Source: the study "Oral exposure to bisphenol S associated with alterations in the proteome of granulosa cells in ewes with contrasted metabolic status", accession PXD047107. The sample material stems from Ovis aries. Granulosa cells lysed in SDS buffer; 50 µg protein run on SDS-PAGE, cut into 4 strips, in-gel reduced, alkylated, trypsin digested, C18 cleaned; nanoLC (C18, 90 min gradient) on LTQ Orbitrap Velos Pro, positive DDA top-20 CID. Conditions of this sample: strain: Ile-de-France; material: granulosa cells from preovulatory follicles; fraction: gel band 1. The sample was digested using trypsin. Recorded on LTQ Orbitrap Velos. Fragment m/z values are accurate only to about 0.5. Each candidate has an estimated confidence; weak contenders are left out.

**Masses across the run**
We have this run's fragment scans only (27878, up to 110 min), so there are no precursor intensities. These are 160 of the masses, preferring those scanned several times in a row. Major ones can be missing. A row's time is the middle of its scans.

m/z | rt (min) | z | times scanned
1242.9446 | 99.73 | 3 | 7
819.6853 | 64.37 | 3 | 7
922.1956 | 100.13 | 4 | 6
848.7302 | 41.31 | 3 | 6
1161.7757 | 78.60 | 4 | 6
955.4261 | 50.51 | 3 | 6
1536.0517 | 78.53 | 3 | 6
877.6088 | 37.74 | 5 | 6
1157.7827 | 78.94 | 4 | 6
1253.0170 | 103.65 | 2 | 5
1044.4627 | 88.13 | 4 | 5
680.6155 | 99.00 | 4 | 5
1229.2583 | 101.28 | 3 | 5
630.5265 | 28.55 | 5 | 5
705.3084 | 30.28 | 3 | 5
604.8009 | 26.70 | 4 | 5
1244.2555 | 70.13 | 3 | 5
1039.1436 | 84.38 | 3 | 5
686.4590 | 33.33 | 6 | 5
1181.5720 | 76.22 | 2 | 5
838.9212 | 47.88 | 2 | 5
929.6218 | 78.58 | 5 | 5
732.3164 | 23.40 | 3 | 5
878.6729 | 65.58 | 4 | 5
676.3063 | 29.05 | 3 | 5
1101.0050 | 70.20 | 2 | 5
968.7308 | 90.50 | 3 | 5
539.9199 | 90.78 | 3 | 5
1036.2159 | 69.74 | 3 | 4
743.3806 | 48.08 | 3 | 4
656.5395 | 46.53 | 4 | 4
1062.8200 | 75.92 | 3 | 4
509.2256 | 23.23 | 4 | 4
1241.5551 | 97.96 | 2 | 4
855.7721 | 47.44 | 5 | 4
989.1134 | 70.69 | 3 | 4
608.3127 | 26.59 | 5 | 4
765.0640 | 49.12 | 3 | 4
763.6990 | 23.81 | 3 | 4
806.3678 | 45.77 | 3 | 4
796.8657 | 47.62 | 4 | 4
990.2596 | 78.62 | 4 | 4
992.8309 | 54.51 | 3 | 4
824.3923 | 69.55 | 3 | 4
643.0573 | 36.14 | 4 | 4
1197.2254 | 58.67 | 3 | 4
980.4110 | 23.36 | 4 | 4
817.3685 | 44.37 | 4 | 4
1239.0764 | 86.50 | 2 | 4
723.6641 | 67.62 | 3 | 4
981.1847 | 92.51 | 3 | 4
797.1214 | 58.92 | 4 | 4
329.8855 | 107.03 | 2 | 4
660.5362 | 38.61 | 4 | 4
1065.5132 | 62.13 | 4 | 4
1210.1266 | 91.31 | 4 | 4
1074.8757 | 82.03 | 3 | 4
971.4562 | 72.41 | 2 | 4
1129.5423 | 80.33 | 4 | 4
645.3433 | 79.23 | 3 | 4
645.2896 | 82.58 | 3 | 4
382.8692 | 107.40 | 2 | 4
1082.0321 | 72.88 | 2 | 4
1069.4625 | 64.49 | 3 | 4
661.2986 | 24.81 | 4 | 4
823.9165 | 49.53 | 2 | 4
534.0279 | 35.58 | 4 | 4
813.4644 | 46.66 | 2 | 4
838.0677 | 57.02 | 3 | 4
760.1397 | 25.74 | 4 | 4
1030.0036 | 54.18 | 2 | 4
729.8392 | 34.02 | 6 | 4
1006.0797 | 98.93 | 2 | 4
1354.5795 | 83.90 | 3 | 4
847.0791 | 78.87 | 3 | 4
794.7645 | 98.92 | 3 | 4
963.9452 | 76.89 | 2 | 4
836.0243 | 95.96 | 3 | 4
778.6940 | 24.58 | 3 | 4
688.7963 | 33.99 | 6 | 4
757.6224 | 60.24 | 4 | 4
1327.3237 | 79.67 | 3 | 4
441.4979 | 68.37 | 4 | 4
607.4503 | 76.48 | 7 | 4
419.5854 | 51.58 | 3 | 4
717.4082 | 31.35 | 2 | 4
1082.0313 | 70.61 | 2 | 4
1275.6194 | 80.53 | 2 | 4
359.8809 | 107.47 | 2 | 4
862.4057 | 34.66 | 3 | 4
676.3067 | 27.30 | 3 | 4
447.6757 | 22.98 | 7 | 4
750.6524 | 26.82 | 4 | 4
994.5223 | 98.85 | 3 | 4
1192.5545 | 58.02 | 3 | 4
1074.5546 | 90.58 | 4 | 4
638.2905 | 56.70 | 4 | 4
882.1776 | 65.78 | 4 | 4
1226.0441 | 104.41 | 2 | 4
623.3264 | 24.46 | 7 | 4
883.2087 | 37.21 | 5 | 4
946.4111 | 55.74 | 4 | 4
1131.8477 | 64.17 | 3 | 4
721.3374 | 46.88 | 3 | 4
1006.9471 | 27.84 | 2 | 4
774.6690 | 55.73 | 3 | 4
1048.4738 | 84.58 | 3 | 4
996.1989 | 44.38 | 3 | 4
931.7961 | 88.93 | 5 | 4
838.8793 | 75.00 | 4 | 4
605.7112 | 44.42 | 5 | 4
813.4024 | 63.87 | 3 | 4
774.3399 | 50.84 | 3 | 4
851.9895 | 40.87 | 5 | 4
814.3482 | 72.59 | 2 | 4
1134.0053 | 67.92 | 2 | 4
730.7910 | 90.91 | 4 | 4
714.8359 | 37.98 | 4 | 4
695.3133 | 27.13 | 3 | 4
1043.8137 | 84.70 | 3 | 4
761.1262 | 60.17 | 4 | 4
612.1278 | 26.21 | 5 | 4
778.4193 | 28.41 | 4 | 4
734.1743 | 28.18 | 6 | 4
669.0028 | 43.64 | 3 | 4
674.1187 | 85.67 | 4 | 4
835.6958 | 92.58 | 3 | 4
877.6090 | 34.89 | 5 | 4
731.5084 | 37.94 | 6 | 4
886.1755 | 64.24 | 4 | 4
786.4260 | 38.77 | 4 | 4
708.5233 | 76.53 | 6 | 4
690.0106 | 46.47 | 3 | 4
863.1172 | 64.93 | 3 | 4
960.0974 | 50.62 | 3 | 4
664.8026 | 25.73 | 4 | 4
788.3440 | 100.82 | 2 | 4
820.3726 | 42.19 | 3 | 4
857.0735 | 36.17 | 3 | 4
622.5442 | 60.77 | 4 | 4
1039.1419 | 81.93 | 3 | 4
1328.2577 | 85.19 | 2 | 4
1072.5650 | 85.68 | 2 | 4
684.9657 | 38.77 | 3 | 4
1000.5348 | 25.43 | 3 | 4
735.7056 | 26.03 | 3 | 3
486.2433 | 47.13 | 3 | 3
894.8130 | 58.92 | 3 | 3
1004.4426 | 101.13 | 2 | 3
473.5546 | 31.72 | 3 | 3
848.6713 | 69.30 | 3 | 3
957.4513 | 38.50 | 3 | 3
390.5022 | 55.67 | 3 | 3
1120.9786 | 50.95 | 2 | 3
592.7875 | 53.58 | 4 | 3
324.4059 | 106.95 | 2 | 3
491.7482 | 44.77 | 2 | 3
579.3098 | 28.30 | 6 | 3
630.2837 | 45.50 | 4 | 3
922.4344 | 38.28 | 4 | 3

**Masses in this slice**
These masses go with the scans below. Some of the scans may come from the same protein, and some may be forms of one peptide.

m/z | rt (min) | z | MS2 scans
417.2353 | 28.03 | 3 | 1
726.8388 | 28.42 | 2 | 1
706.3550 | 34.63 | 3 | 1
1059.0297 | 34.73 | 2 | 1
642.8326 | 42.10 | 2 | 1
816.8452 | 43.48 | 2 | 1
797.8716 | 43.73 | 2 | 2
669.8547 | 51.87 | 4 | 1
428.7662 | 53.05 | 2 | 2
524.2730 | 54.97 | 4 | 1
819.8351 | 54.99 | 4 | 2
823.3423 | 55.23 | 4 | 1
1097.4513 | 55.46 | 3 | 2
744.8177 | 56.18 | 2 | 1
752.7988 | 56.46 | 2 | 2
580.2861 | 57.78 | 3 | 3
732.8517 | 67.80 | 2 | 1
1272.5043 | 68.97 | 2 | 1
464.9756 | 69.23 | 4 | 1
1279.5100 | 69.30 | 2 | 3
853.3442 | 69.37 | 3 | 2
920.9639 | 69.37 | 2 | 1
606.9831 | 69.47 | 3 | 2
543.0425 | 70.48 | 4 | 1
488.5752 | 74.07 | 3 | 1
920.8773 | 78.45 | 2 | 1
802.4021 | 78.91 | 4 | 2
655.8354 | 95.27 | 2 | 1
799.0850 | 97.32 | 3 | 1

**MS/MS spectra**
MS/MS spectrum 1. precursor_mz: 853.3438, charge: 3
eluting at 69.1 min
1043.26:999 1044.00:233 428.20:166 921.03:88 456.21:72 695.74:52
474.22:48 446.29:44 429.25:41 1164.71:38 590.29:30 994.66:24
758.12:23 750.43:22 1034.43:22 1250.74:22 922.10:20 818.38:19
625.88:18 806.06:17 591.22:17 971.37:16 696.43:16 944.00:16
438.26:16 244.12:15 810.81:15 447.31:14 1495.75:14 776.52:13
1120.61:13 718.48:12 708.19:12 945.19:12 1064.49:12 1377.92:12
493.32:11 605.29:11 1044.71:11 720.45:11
What each peak is: {"a4": 446.29, "b4": 474.22, "y5": 590.29, "y17(3+)": 695.74, "y6": 750.43, "y18(3+)": 758.12, "y15(2+)": 921.03, "y16(2+)": 994.66, "y17(2+)": 1043.26, "y19(2+)": 1164.71, "y10": 1250.74}
Matches:
- ETGWPFC(+57.02)ADEDWGEKC(+57.02)PSGC(+57.02)R(+14.02) 35%
- anything else 65%

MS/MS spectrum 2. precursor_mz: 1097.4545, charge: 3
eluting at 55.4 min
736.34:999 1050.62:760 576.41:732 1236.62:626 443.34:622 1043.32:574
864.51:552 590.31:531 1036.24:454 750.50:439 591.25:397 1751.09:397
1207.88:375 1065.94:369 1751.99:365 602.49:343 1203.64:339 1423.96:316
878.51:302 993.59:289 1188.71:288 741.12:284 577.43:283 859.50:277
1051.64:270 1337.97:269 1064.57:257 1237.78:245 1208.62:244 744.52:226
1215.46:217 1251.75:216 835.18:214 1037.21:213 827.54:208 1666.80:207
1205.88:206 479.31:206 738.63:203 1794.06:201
What each peak is: {"y4": 479.31, "y5": 576.41, "y5 M+1": 577.43, "y6": 736.34, "y12(2+)": 741.12, "b7-NH3": 859.50, "y7": 864.51, "y8": 993.59, "y17(2+)": 1036.24, "y9": 1050.62, "y9 M+1": 1051.64, "b10-NH3": 1203.64, "y20(2+)": 1207.88, "y10": 1236.62, "y10 M+1": 1237.78, "y23(2+)": 1423.96, "y14": 1666.80}
Matches:
- QQSTC(+71.04)KETGWPFC(+57.02)ADEDWGEKC(+57.02)PSGC(+57.02)R 35%
- anything else 65%

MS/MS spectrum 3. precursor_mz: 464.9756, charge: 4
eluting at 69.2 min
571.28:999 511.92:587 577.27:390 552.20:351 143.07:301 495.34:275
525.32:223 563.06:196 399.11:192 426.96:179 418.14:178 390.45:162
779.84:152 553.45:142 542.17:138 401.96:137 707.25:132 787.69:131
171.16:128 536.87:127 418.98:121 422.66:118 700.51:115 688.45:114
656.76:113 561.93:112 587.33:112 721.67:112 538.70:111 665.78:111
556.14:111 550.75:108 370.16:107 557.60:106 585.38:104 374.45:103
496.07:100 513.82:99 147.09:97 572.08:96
What each peak is: {"a2": 143.07, "y1": 147.09, "b2": 171.16, "y3": 374.45, "b4": 399.11, "b9(2+)": 511.92, "b10(2+)": 585.38, "y5": 587.33, "y6": 688.45, "y13(2+)": 787.69}
Matches:
- GLIDEVNQDFTGRINK and a calcium ion in place of two protons (+37.947 Da), position not fixed by the fragments 90%

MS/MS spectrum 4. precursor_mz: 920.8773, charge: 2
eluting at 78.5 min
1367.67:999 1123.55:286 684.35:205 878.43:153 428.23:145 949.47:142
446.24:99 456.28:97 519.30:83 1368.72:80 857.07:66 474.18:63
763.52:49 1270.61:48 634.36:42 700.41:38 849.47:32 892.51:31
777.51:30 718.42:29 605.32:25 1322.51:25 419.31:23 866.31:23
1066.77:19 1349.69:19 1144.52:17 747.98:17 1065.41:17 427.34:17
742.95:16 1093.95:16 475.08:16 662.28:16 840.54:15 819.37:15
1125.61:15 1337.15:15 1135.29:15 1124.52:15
What each peak is: no assignments
Matches: unknown

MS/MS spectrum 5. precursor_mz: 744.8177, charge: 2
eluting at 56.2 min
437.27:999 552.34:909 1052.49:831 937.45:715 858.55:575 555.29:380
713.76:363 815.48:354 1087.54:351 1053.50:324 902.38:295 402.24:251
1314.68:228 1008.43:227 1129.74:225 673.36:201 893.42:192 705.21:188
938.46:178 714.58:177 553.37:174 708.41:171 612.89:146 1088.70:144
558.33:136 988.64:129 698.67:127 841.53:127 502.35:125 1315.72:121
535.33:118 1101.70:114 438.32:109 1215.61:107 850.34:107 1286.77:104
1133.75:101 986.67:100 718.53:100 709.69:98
What each peak is: {"b3": 402.24, "y3": 437.27, "y3 M+1": 438.32, "y4-NH3 or y9-H2O(2+)": 535.33, "y4": 552.34, "y4 M+1": 553.37, "y10(2+)": 612.89, "b8": 937.45, "b8 M+1": 938.46, "b9": 1052.49, "b9 M+1": 1053.50, "y9": 1087.54, "y9 M+1": 1088.70, "b10": 1215.61, "b11": 1314.68, "b11 M+1": 1315.72}
Matches:
- TYDSYLGDDYVR + a sodium ion in place of a proton (+21.982 Da) (site open) 90%

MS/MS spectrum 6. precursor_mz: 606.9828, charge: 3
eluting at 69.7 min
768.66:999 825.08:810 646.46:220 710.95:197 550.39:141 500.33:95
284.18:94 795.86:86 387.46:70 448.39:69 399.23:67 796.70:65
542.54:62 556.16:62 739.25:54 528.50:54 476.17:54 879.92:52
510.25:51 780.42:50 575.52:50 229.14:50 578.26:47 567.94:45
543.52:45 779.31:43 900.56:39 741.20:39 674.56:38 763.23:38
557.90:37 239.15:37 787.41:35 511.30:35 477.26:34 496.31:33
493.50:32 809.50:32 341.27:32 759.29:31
What each peak is: {"b3": 284.18, "b4": 399.23, "a5": 500.33, "b5-H2O": 510.25, "y14(3+)": 550.39, "y11(2+)": 646.46, "y12(2+)": 710.95, "y13(2+)": 768.66, "y14(2+)": 825.08}
Matches:
- GLIDEVNQDFTGRINK 90%

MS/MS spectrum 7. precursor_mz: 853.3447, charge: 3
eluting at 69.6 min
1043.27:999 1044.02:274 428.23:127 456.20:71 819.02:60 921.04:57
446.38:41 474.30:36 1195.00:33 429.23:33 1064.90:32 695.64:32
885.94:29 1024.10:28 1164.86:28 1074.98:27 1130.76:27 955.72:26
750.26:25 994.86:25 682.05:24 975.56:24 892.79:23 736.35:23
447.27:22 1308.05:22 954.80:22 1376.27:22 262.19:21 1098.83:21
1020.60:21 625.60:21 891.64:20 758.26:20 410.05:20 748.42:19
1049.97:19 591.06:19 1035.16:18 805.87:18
What each peak is: {"a4": 446.38, "b4": 474.30, "y15(2+)": 921.04, "y16(2+)": 994.86, "y17(2+)": 1043.27, "y19(2+)": 1164.86}
Matches:
- ETGWPFC(+57.02)ADEDWGEKC(+71.04)PSGC(+57.02)R 35%
- anything else 65%

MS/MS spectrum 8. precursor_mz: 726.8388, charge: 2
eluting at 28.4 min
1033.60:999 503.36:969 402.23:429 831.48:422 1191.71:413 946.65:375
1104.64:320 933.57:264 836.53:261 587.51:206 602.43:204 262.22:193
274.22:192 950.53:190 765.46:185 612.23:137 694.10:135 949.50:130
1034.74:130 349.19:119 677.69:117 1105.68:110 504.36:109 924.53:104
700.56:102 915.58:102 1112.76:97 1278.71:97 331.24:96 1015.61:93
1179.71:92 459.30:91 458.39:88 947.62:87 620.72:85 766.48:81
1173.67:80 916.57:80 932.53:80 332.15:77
What each peak is: {"b2": 262.22, "y2": 274.22, "b3-H2O": 331.24, "b3": 349.19, "y3 or b4-H2O": 402.23, "y4": 503.36, "y4 M+1": 504.36, "y11-H2O(2+)": 587.51, "y5": 602.43, "y7": 831.48, "b9-H2O": 932.53, "y8": 946.65, "y8 M+1": 947.62, "b9": 950.53, "y9-H2O": 1015.61, "y9": 1033.60, "y9 M+1": 1034.74, "y10": 1104.64, "y10 M+1": 1105.68, "y11-H2O": 1173.67, "b11": 1179.71, "y11": 1191.71, "b12": 1278.71}
Matches:
- FNSASDDNVTQVR 99%

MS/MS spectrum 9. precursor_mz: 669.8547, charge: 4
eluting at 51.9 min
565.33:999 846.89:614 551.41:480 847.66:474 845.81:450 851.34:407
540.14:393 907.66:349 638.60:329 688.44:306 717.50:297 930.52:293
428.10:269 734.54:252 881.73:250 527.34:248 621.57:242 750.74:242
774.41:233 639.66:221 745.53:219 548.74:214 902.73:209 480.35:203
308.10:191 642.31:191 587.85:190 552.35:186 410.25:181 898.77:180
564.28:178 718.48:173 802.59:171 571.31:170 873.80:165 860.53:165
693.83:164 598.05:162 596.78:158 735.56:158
What each peak is: {"b4-H2O": 410.25, "y4": 480.35, "b5": 527.34, "y5": 551.41, "y5 M+1": 552.35, "y15(3+)": 564.28, "b12(2+)": 642.31, "y6": 688.44, "a7 or y19(3+)": 717.50, "b7": 745.53, "y15(2+)": 845.81, "b16(2+)": 881.73, "y16(2+)": 902.73}
Matches:
- IDKAVAFQNPQAHVIENLHAAAYR 99%

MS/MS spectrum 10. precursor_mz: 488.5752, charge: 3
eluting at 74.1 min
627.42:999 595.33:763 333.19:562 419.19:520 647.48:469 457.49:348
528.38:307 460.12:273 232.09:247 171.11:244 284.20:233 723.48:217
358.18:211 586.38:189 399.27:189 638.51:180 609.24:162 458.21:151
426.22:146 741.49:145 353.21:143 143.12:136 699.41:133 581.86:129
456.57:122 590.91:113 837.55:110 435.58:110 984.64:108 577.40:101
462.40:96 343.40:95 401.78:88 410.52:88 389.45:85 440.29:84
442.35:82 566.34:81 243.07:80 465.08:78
Compared with scan 6, the neutral mass is about 355.22 Da lighter. The peaks in common include that scan's b3 and b4. Shifted by that mass, divided by the ion's charge: that scan's y13(2+) to 590.91 (y10(2+) here), y14(2+) to 647.48 (y11(2+) here).
What each peak is: {"a2": 143.12, "b2": 171.11, "y2": 232.09, "b3": 284.20, "y3": 333.19, "y6-H2O(2+)": 353.21, "b4": 399.27, "y7(2+)": 419.19, "b8-H2O(2+)": 426.22, "b8(2+)": 435.58, "b5": 528.38, "b10(2+)": 566.34, "y5-H2O": 577.40, "y10-H2O(2+)": 581.86, "y10(2+)": 590.91, "y5": 595.33, "b6": 627.42, "y11-H2O(2+)": 638.51, "y11(2+)": 647.48, "y6": 723.48, "b7": 741.49, "y7": 837.55, "b9": 984.64}
Matches:
- GLIDEVNQDFTGR 99%

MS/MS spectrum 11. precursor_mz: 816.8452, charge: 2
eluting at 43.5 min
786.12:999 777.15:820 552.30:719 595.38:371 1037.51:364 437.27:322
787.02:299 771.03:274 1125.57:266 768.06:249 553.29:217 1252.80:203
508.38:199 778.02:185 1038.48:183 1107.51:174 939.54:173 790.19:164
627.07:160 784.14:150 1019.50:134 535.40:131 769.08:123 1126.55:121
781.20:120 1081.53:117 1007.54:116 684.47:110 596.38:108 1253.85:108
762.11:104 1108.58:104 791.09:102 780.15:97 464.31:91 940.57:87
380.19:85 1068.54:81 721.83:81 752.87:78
Compared with scan 5, the neutral mass is about 144.06 Da heavier. Recurring here: that scan's y3 and y4. Shifted by that mass: that scan's b8 to 1081.53 (b9 here).
What each peak is: {"y3": 437.27, "b4": 508.38, "y4-NH3": 535.40, "y4": 552.30, "y4 M+1": 553.29, "b5": 595.38, "b5 M+1": 596.38, "y12(2+)": 752.87, "y8": 1038.48, "b9": 1081.53, "y9-H2O": 1107.51, "y9-H2O M+1": 1108.58, "y9": 1125.57, "y9 M+1": 1126.55}
Matches:
- KTYDSYLGDDYVR with a calcium ion in place of two protons (+37.947 Da) (unlocalised) 90%

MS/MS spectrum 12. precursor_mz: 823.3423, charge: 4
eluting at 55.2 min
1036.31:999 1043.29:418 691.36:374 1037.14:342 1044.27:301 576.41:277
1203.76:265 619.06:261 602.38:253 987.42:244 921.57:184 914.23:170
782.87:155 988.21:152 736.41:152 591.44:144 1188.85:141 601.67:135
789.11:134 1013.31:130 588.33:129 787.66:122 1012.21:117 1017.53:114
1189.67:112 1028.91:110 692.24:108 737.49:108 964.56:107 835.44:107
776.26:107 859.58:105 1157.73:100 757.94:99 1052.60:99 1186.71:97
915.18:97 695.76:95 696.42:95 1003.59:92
What each peak is: {"y5": 576.41, "y17(3+)": 691.36, "y6": 736.41, "y15(2+)": 914.23, "y16(2+)": 987.42, "b9-NH3": 1017.53, "y17(2+)": 1036.31, "y19(2+)": 1157.73}
Matches:
- QQSTC(+71.04)KETGWPFC(+57.02)ADEDWGEKC(+57.02)PSGC(+57.02)R 30%
- anything else 70%

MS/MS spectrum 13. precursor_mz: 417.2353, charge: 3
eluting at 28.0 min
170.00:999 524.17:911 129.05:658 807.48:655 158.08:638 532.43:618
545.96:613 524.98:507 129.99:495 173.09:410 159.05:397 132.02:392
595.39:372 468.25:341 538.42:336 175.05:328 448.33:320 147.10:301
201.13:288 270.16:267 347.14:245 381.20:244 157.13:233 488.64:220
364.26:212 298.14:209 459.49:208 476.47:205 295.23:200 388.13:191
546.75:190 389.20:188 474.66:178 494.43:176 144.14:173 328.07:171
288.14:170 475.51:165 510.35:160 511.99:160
What each peak is: {"y1-H2O": 129.05, "y1": 147.10, "b2(2+)": 158.08, "b2-NH3 or y5(2+)": 298.14, "b5(2+)": 328.07, "y4": 448.33, "y8-H2O(2+)": 459.49, "y8(2+)": 468.25, "y9(2+)": 532.43, "y5": 595.39, "y7": 807.48}
Matches:
- WKKPDFTTVK 95%

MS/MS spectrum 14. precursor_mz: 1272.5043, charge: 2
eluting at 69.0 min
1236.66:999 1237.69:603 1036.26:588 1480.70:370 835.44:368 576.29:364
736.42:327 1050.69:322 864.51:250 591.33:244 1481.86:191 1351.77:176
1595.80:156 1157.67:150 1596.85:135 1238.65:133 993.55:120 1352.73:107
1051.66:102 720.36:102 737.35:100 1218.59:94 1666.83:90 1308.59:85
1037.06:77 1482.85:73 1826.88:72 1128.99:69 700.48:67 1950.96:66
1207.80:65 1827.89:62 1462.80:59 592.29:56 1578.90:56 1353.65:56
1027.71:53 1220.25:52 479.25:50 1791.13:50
What each peak is: {"y4": 479.25, "y5": 576.29, "b6-H2O": 700.48, "y6": 736.42, "y6 M+1": 737.35, "y7": 864.51, "y8": 993.55, "y17(2+)": 1036.26, "y9": 1050.69, "y9 M+1": 1051.66, "y18(2+)": 1128.99, "y19(2+)": 1157.67, "y10-H2O": 1218.59, "y10": 1236.66, "y10 M+1": 1237.69, "b11": 1308.59, "y11": 1351.77, "y11 M+1": 1352.73, "y12-H2O": 1462.80, "y12": 1480.70, "y12 M+1": 1481.86, "y13": 1595.80, "y13 M+1": 1596.85, "y14": 1666.83, "y15": 1826.88, "y15 M+1": 1827.89, "b16-H2O": 1950.96}
Matches:
- ETGWPFC(+57.02)ADEDWGEKC(+57.02)PSGC(+57.02)R 99%

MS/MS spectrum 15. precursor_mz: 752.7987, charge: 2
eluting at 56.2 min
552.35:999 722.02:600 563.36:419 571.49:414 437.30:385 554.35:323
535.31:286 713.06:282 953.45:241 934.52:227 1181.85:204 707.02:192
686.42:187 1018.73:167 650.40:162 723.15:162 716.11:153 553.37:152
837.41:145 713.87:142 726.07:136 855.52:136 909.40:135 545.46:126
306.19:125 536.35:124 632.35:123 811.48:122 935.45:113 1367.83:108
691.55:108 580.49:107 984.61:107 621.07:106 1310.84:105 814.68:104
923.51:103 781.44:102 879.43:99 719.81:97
What each peak is: {"y3": 437.30, "y4-NH3 or y9-H2O(2+)": 535.31, "y4": 552.35, "y4 M+1": 553.37, "y10(2+)": 621.07, "y5-NH3 or b5-H2O": 650.40, "b6": 781.44, "y7": 837.41, "b8": 953.45}
Matches:
- TYDSYLGDDYVR with a calcium ion in place of two protons (+37.947 Da); the site is not settled 40%
- anything else 60%

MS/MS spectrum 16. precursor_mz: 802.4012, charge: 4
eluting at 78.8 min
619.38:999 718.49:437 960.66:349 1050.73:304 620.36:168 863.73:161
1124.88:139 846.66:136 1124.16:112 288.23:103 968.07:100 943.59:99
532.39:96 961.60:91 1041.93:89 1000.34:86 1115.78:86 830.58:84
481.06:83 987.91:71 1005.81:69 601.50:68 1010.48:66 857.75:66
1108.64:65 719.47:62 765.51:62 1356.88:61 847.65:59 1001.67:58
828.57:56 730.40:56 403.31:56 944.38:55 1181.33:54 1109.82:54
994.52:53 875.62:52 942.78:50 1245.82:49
What each peak is: {"y2": 288.23, "y3": 403.31, "y8(2+)": 481.06, "y4": 532.39, "y5-H2O": 601.50, "y5": 619.38, "y5 M+1": 620.36, "y6": 718.49, "b22(3+)": 830.58, "y7": 846.66, "y7 M+1": 847.65, "b23(3+)": 863.73, "y8": 960.66, "y8 M+1": 961.60, "b26-H2O(3+)": 968.07, "b18(2+)": 1000.34, "b9": 1010.48, "b19(2+)": 1050.73, "b20(2+)": 1124.16, "b21(2+)": 1181.33, "b12": 1356.88}
Matches:
- NIVEILRGDFAKANNNDNTFNQVSEDLR 99%

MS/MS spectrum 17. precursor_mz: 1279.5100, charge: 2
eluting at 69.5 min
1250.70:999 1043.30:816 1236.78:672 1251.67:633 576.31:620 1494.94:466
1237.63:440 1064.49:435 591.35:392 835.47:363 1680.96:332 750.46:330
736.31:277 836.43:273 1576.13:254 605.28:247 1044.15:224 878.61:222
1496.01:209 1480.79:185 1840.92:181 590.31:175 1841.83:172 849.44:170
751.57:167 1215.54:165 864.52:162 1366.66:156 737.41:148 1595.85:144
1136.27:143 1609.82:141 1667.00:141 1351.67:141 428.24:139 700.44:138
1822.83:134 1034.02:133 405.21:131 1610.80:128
What each peak is: no assignments
Matches: unknown

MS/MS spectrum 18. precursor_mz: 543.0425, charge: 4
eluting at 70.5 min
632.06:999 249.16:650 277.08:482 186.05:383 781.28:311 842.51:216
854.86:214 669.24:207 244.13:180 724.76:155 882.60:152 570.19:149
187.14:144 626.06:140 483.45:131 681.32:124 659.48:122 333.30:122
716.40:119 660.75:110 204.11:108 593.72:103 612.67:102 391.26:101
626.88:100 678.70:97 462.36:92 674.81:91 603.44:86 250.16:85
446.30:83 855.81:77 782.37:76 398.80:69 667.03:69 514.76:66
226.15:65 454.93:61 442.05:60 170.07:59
What each peak is: {"y2-H2O": 186.05, "y2": 204.11, "a2": 249.16, "b2": 277.08, "b3": 391.26, "y7(2+)": 398.80, "b4": 462.36, "y13(3+)": 483.45, "y15(3+)": 570.19, "y11-H2O(2+)": 603.44, "y11(2+)": 612.67, "y17(3+)": 632.06, "y6": 659.48, "y12(2+)": 681.32, "y13(2+)": 724.76, "y14(2+)": 781.28, "y15(2+)": 854.86}
Matches:
- FENAFLSHVISQHQTLLGK 55%
- FENAFLSHVISQHQALLSK 45%
More than one peptide fits the precursor and some of the fragments.

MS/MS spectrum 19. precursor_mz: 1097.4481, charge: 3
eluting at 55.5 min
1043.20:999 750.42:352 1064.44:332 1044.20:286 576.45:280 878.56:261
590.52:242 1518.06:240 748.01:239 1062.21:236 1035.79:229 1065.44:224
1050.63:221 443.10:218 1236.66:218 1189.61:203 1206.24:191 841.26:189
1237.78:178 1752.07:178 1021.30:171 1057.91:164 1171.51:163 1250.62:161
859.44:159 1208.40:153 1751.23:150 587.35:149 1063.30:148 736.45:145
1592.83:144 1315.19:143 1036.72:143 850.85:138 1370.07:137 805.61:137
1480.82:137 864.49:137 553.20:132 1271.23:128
What each peak is: {"y5": 576.45, "b5-H2O": 587.35, "y12(2+)": 748.01, "y6": 750.42, "y13(2+)": 805.61, "y14(2+) or b14(2+)": 841.26, "y7": 878.56, "b17(2+)": 1021.30, "y17(2+)": 1043.20, "y9": 1064.44, "y9 M+1": 1065.44, "b10-NH3": 1189.61, "y20-H2O(2+)": 1206.24, "y10": 1250.62, "b21(2+)": 1271.23, "y25(2+)": 1518.06, "b13-H2O or y13-NH3": 1592.83}
Matches:
- QQSTC(+57.02)KETGWPFC(+57.02)ADEDWGEKC(+71.04)PSGC(+57.02)R 40%
- anything else 60%

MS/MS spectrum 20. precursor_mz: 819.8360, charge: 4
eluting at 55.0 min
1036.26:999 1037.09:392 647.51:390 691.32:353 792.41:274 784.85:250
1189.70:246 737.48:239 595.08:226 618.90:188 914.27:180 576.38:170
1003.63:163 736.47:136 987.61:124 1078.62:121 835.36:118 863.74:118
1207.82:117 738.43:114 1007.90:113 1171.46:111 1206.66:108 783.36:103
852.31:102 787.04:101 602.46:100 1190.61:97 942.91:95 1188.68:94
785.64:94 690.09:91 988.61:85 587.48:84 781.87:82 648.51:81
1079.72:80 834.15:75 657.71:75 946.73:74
Relative to scan 14, the neutral mass is about 732.32 Da heavier. Recurring here: scan 14's y5, y6 and y17(2+).
What each peak is: {"y5": 576.38, "y10(2+)": 618.90, "y17(3+)": 691.32, "y6": 736.47, "y14(2+)": 834.15, "y15(2+)": 914.27, "b8-NH3": 946.73, "y16(2+)": 987.61, "y17(2+)": 1036.26, "b10-H2O": 1188.68, "b10-NH3": 1189.70, "b10-NH3 M+1": 1190.61, "b10": 1206.66}
Matches:
- QQSTC(+57.02)KETGWPFC(+57.02)ADEDWGEKC(+57.02)PSGC(+57.02)R 90%

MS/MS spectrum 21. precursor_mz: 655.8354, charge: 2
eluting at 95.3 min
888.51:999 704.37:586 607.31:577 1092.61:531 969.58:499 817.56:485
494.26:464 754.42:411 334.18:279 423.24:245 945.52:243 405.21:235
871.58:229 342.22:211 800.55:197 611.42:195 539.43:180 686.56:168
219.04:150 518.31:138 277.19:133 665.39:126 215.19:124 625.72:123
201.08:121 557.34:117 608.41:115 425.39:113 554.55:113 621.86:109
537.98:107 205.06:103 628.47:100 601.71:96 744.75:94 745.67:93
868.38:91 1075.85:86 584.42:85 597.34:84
What each peak is: {"y2-H2O": 201.08, "a2": 215.19, "y2": 219.04, "b3": 342.22, "y4-H2O": 405.21, "y4": 423.24, "b4-H2O": 425.39, "y5": 494.26, "b5-H2O": 539.43, "b5": 557.34, "y6": 607.31, "y6 M+1": 608.41, "b6": 704.37, "y7": 754.42, "b7-NH3": 800.55, "b7": 817.56, "y8": 868.38, "b8-NH3": 871.58, "b8": 888.51, "b9": 945.52, "y9": 969.58, "b10": 1092.61}
Matches:
- EIVTNFLAGFEA 99%

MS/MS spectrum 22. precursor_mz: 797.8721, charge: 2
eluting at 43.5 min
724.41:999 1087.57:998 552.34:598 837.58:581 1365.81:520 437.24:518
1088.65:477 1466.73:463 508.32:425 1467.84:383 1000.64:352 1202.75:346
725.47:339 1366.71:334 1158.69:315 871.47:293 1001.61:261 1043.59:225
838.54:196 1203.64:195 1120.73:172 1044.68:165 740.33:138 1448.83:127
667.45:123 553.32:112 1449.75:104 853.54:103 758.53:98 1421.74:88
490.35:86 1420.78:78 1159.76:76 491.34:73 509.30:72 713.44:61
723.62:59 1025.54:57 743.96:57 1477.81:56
Relative to scan 11, this peptide measures about 37.95 Da lighter. Recurring here: that scan's b4, y3 and y4. Shifted by that mass: that scan's b9 to 1043.59, y8 to 1000.64, y9 to 1087.57.
What each peak is: {"y3": 437.24, "b4-H2O": 490.35, "b4": 508.32, "b4 M+1": 509.30, "y4": 552.34, "y4 M+1": 553.32, "y5": 667.45, "y6": 724.41, "y6 M+1": 725.47, "b6-H2O": 740.33, "b6": 758.53, "y7": 837.58, "y7 M+1": 838.54, "b7-H2O": 853.54, "b7": 871.47, "y8": 1000.64, "y8 M+1": 1001.61, "b9-H2O": 1025.54, "b9": 1043.59, "b9 M+1": 1044.68, "y9": 1087.57, "y9 M+1": 1088.65, "b10": 1158.69, "b10 M+1": 1159.76, "y10": 1202.75, "y10 M+1": 1203.64, "y11": 1365.81, "y11 M+1": 1366.71, "b12": 1420.78, "y12-H2O": 1448.83, "y12": 1466.73, "y12 M+1": 1467.84}
Matches:
- KTYDSYLGDDYVR 99%

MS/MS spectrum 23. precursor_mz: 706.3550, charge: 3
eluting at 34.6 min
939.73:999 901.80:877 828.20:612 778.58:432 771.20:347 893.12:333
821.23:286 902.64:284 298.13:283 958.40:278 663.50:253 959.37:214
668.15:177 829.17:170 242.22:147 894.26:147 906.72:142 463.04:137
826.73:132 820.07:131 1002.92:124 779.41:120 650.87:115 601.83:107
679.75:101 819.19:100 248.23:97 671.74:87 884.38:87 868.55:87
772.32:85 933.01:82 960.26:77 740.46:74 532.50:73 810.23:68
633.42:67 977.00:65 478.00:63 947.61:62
What each peak is: {"y2": 248.23, "b3-H2O": 298.13, "y6": 663.50, "y17(3+)": 668.15, "b6": 740.46, "y13(2+)": 771.20, "y7": 778.58, "y7 M+1": 779.41, "y14(2+)": 828.20, "b7": 868.55, "y15(2+)": 901.80, "y8": 906.72, "y16(2+)": 958.40, "b17-H2O(2+)": 977.00}
Matches:
- DSLFNYQKTNKDSNTLTK 99%

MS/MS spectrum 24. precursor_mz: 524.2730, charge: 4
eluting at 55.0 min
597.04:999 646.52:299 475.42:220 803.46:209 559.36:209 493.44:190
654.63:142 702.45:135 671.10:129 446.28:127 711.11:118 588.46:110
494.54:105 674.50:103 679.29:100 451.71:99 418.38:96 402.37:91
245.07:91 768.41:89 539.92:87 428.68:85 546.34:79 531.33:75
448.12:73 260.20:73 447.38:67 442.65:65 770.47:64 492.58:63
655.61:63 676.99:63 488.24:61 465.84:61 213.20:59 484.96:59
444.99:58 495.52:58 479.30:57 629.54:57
Compared with scan 6, the neutral mass is about 275.14 Da heavier. Shared peaks include scan 6's y11(2+), y12(2+) and y13(2+). Moved by the same mass: that scan's b3 to 559.36 (b5 here), b4 to 674.50 (b6 here).
What each peak is: {"b7(2+)": 402.37, "y7(2+) or a4": 418.38, "b4": 446.28, "b8(2+)": 451.71, "y9(2+)": 539.92, "b5": 559.36, "y10(2+)": 597.04, "y11(2+)": 646.52, "b6": 674.50, "y12(2+)": 711.11, "y13(2+)": 768.41, "b7": 803.46}
Matches:
- M(+15.99)KGLIDEVNQDFTGRINK 99%

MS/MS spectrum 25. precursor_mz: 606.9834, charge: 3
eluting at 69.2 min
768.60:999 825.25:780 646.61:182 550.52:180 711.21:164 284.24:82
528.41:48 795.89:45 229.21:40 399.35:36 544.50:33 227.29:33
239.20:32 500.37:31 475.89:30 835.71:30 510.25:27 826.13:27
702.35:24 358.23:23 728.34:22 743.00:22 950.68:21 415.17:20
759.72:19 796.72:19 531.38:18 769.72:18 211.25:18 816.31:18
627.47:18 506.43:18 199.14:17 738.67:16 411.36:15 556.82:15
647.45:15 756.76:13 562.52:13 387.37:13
Same precursor as scan 6. The peaks in common include scan 6's b3, b4, y11(2+), y12(2+), y13(2+), y14(2+) and y14(3+).
What each peak is: {"b3": 284.24, "b4": 399.35, "y8(2+)": 475.89, "a5": 500.37, "b5-H2O": 510.25, "b5": 528.41, "y14(3+)": 550.52, "y11(2+)": 646.61, "y12(2+)": 711.21, "y13(2+)": 768.60, "y14(2+)": 825.25, "y7": 835.71, "y8": 950.68}
Matches:
- GLIDEVNQDFTGRINK 90%

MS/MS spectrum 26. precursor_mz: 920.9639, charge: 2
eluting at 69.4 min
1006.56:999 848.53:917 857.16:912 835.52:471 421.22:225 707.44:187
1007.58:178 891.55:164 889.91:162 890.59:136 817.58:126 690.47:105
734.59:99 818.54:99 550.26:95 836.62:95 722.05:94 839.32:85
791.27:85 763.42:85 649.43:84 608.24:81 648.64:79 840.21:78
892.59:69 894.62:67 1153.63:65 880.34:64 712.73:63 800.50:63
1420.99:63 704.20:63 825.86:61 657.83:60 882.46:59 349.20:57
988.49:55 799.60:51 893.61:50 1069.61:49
Relative to scan 25, this peptide measures about 21.98 Da heavier. Shared peaks include that scan's y7. Shifted by that mass: that scan's b4 to 421.22, b5 to 550.26.
What each peak is: {"b4": 421.22, "b5": 550.26, "b6": 649.43, "b13(2+)": 734.59, "b7": 763.42, "y7-H2O": 817.58, "y7": 835.52, "y7 M+1": 836.62, "b8": 891.55, "b9-H2O": 988.49, "b9": 1006.56, "b9 M+1": 1007.58, "b10": 1153.63}
Matches:
- GLIDEVNQDFTGRINK and a sodium ion in place of a proton (+21.982 Da), position not fixed by the fragments 90%

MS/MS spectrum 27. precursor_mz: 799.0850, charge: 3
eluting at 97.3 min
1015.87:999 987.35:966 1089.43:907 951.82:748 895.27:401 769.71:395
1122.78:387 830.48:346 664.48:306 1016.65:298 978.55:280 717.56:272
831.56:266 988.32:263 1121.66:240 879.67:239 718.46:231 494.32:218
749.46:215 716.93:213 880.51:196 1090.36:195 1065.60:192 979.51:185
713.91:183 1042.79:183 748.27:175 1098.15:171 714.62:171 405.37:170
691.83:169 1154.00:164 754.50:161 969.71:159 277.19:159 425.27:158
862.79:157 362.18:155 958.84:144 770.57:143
What each peak is: {"y5": 494.32, "b12(2+)": 664.48, "b13(2+)": 713.91, "y7": 754.50, "b21(3+)": 769.71, "b16(2+)": 895.27, "b17(2+)": 951.82, "b18(2+)": 987.35, "b19(2+)": 1015.87, "b20(2+)": 1089.43, "y20(2+)": 1098.15, "b21(2+)": 1154.00}
Matches:
- ISEEADAKLKEIVTNFLAGFEA 90%

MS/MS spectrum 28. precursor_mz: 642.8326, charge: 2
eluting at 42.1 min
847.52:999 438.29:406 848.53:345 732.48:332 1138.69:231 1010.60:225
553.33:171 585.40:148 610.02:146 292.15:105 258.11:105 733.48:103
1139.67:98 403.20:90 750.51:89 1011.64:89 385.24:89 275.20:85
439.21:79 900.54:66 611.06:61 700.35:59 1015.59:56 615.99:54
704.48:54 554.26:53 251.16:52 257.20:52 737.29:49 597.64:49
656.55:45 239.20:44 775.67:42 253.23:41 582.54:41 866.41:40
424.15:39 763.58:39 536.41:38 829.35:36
What each peak is: {"b2-NH3": 253.23, "y2-H2O": 257.20, "y2": 275.20, "b3": 385.24, "y3": 438.29, "y3 M+1": 439.21, "y4-NH3": 536.41, "y4": 553.33, "y4 M+1": 554.26, "b5": 585.40, "y5": 700.35, "a6": 704.48, "b6": 732.48, "b6 M+1": 733.48, "b7-H2O": 829.35, "b7": 847.52, "b7 M+1": 848.53, "y7": 900.54, "b8": 1010.60, "b8 M+1": 1011.64, "y8": 1015.59, "b9": 1138.69, "b9 M+1": 1139.67}
Matches:
- LRDSLFN(+0.98)YQK 99%

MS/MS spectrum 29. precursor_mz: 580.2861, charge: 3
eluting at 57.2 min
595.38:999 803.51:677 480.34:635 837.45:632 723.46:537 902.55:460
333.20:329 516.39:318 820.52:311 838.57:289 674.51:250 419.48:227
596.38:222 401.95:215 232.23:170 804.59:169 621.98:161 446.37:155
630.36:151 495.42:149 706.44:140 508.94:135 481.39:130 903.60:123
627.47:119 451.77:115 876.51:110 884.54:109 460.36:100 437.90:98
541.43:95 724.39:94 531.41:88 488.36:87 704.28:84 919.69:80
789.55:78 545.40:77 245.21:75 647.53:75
Against scan 24, this peptide measures about 355.23 Da lighter. Shared peaks include that scan's b4, b6, b7 and b8(2+). Shifted by that mass, divided by the ion's charge: scan 24's y10(2+) to 419.48 (y7(2+) here).
What each peak is: {"y2": 232.23, "b3 or y3": 333.20, "y7(2+)": 419.48, "b4": 446.37, "b8(2+)": 451.77, "y4": 480.34, "y4 M+1": 481.39, "b9(2+)": 508.94, "a5 or y14(3+)": 531.41, "b5-H2O": 541.43, "y5": 595.38, "y5 M+1": 596.38, "b11(2+)": 630.36, "y11(2+)": 647.53, "b6": 674.51, "y12(2+) or b12(2+)": 704.28, "y6-NH3": 706.44, "y6": 723.46, "y6 M+1": 724.39, "b7": 803.51, "b7 M+1": 804.59, "y7": 837.45, "y7 M+1": 838.57, "b8-H2O": 884.54, "b8": 902.55, "b8 M+1": 903.60}
Matches:
- M(+15.99)KGLIDEVNQDFTGR 99%

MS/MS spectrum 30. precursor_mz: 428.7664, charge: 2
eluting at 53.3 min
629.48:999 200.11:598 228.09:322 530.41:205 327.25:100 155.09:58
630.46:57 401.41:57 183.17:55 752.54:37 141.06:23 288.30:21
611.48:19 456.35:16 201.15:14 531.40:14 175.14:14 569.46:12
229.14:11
What each peak is: {"y1": 175.14, "a2": 200.11, "b2": 228.09, "y2": 288.30, "b3": 327.25, "y3": 401.41, "b4": 456.35, "y4": 530.41, "y4 M+1": 531.40, "b5": 569.46, "y5-H2O": 611.48, "y5": 629.48, "y5 M+1": 630.46}
Matches:
- NIVEILR 99%

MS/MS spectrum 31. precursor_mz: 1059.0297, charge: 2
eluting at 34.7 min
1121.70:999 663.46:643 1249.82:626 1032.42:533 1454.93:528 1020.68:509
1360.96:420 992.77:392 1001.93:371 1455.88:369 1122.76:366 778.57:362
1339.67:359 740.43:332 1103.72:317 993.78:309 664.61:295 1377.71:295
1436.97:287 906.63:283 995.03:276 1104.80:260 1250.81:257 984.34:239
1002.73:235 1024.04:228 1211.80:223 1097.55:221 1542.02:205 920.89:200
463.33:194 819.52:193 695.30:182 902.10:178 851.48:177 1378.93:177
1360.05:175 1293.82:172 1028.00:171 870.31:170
The same neutral mass as scan 23, at another charge and at about the same time. Shared peaks include scan 23's b6, y6, y7 and y8.
What each peak is: {"b4": 463.33, "y6": 663.46, "y6 M+1": 664.61, "b6": 740.43, "y7": 778.57, "b7-NH3": 851.48, "y8": 906.63, "y17(2+)": 1001.93, "y9": 1020.68, "b9": 1097.55, "y10": 1121.70, "y10 M+1": 1122.76, "b10": 1211.80, "y11": 1249.82, "y11 M+1": 1250.81, "b11": 1339.67, "y12": 1377.71, "b12": 1454.93, "b12 M+1": 1455.88}
Matches:
- DSLFNYQKTNKDSNTLTK 99%

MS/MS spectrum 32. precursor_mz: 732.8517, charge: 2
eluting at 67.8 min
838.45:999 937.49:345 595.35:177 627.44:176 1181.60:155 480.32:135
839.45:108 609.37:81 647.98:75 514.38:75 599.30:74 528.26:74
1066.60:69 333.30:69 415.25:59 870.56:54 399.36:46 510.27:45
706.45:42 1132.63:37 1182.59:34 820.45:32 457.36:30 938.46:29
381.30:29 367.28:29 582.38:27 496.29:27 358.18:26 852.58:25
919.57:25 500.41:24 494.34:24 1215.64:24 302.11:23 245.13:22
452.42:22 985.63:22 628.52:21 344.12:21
Against scan 10, this peptide measures about 0.99 Da heavier. The peaks in common include scan 10's b4, b5, b6, y3, y5 and y11(2+).
What each peak is: {"y3": 333.30, "b4-H2O": 381.30, "b4": 399.36, "y4": 480.32, "a5": 500.41, "b5-H2O": 510.27, "b5": 528.26, "y10-H2O(2+)": 582.38, "y5": 595.35, "b6-H2O": 609.37, "b6": 627.44, "b6 M+1": 628.52, "y11(2+)": 647.98, "y6-NH3": 706.45, "y7-H2O": 820.45, "y7": 838.45, "y7 M+1": 839.45, "b8-H2O": 852.58, "b8": 870.56, "y8-H2O": 919.57, "y8": 937.49, "y8 M+1": 938.46, "b9": 985.63, "y9": 1066.60, "b10": 1132.63, "y10": 1181.60, "y10 M+1": 1182.59, "b11-H2O": 1215.64}
Matches:
- GLIDEVN(+0.98)QDFTGR 60%
- GLIDEVNQ(+0.98)DFTGR 35%
Localization is not certain.

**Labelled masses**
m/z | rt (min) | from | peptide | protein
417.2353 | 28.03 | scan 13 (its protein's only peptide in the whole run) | WKKPDFTTVK | IGDCC4 (rests on one peptide)
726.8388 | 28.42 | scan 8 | FNSASDDNVTQVR | CAT
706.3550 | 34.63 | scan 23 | DSLFNYQKTNKDSNTLTK | FGA
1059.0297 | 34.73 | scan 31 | DSLFNYQKTNKDSNTLTK | FGA
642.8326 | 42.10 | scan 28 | LRDSLFN(+0.98)YQK | FGA
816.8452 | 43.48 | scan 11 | KTYDSYLGDDYVR with a calcium ion in place of two protons (+37.947 Da) (unlocalised) | Signal recognition particle receptor subunit beta (A0A836AQP3)
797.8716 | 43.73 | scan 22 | KTYDSYLGDDYVR | Signal recognition particle receptor subunit beta (A0A836AQP3)
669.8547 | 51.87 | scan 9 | IDKAVAFQNPQAHVIENLHAAAYR | Cytochrome b-c1 complex subunit 2, mitochondrial (A0A835ZMM2)
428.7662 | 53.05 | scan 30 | NIVEILR | FGA
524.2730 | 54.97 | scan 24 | M(+15.99)KGLIDEVNQDFTGRINK | FGA
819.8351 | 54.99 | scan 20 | QQSTC(+57.02)KETGWPFC(+57.02)ADEDWGEKC(+57.02)PSGC(+57.02)R | FGA
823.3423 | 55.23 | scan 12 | QQSTC(+71.04)KETGWPFC(+57.02)ADEDWGEKC(+57.02)PSGC(+57.02)R (only a guess) | FGA, if the peptide is right
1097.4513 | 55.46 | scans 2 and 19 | QQSTC(+57.02)KETGWPFC(+57.02)ADEDWGEKC(+71.04)PSGC(+57.02)R (only a guess) | FGA, if the peptide is right
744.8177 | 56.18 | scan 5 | TYDSYLGDDYVR and a sodium ion in place of a proton (+21.982 Da), position not fixed by the fragments | Signal recognition particle receptor subunit beta (A0A836AQP3)
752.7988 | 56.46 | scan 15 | TYDSYLGDDYVR plus a calcium ion in place of two protons (+37.947 Da), site not determined (only a guess) | Signal recognition particle receptor subunit beta (A0A836AQP3), if the peptide is right
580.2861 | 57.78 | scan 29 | M(+15.99)KGLIDEVNQDFTGR | FGA
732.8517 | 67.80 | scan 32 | GLIDEVN(+0.98)QDFTGR (site uncertain) | FGA
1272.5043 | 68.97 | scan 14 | ETGWPFC(+57.02)ADEDWGEKC(+57.02)PSGC(+57.02)R | FGA
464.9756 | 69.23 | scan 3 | GLIDEVNQDFTGRINK with a calcium ion in place of two protons (+37.947 Da) (unlocalised) | FGA
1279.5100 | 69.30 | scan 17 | unknown | -
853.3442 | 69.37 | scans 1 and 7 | ETGWPFC(+57.02)ADEDWGEKC(+71.04)PSGC(+57.02)R (only a guess) | FGA, if the peptide is right
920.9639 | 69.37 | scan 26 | GLIDEVNQDFTGRINK with a sodium ion in place of a proton (+21.982 Da); the site is not settled | FGA
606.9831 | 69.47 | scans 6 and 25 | GLIDEVNQDFTGRINK | FGA
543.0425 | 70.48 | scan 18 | FENAFLSHVISQHQTLLGK (uncertain) | ATP synthase subunit alpha (A0A8N7XJ64), if the peptide is right
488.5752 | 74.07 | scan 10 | GLIDEVNQDFTGR | FGA
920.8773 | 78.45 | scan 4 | unknown | -
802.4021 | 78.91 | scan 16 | NIVEILRGDFAKANNNDNTFNQVSEDLR | FGA
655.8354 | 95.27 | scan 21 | EIVTNFLAGFEA | ATP synthase subunit alpha (A0A8N7XJ64)
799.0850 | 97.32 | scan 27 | ISEEADAKLKEIVTNFLAGFEA | ATP synthase subunit alpha (A0A8N7XJ64)

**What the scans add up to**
- Scans 3, 6, 10, 14, 16, 20, 23, 24, 25, 26, 28, 29, 30, 31 and 32: 10 peptides of Fibrinogen alpha chain (FGA, A0AC11E6W8). These scans cover residues 72-164 of its 864 residues. Scans 1, 2, 7, 12 and 19 may belong here too.
- Scans 5, 11 and 22: 2 peptides of Signal recognition particle receptor subunit beta (JEQ12_001804, A0A836AQP3). These scans cover residues 1348-1360 of its 1662 residues. Scan 15 may belong here too.
- Scans 21 and 27: 2 peptides of ATP synthase subunit alpha (JEQ12_012011, A0A8N7XJ64). These scans cover residues 532-553 of its 553 residues. Scan 18 may belong here too.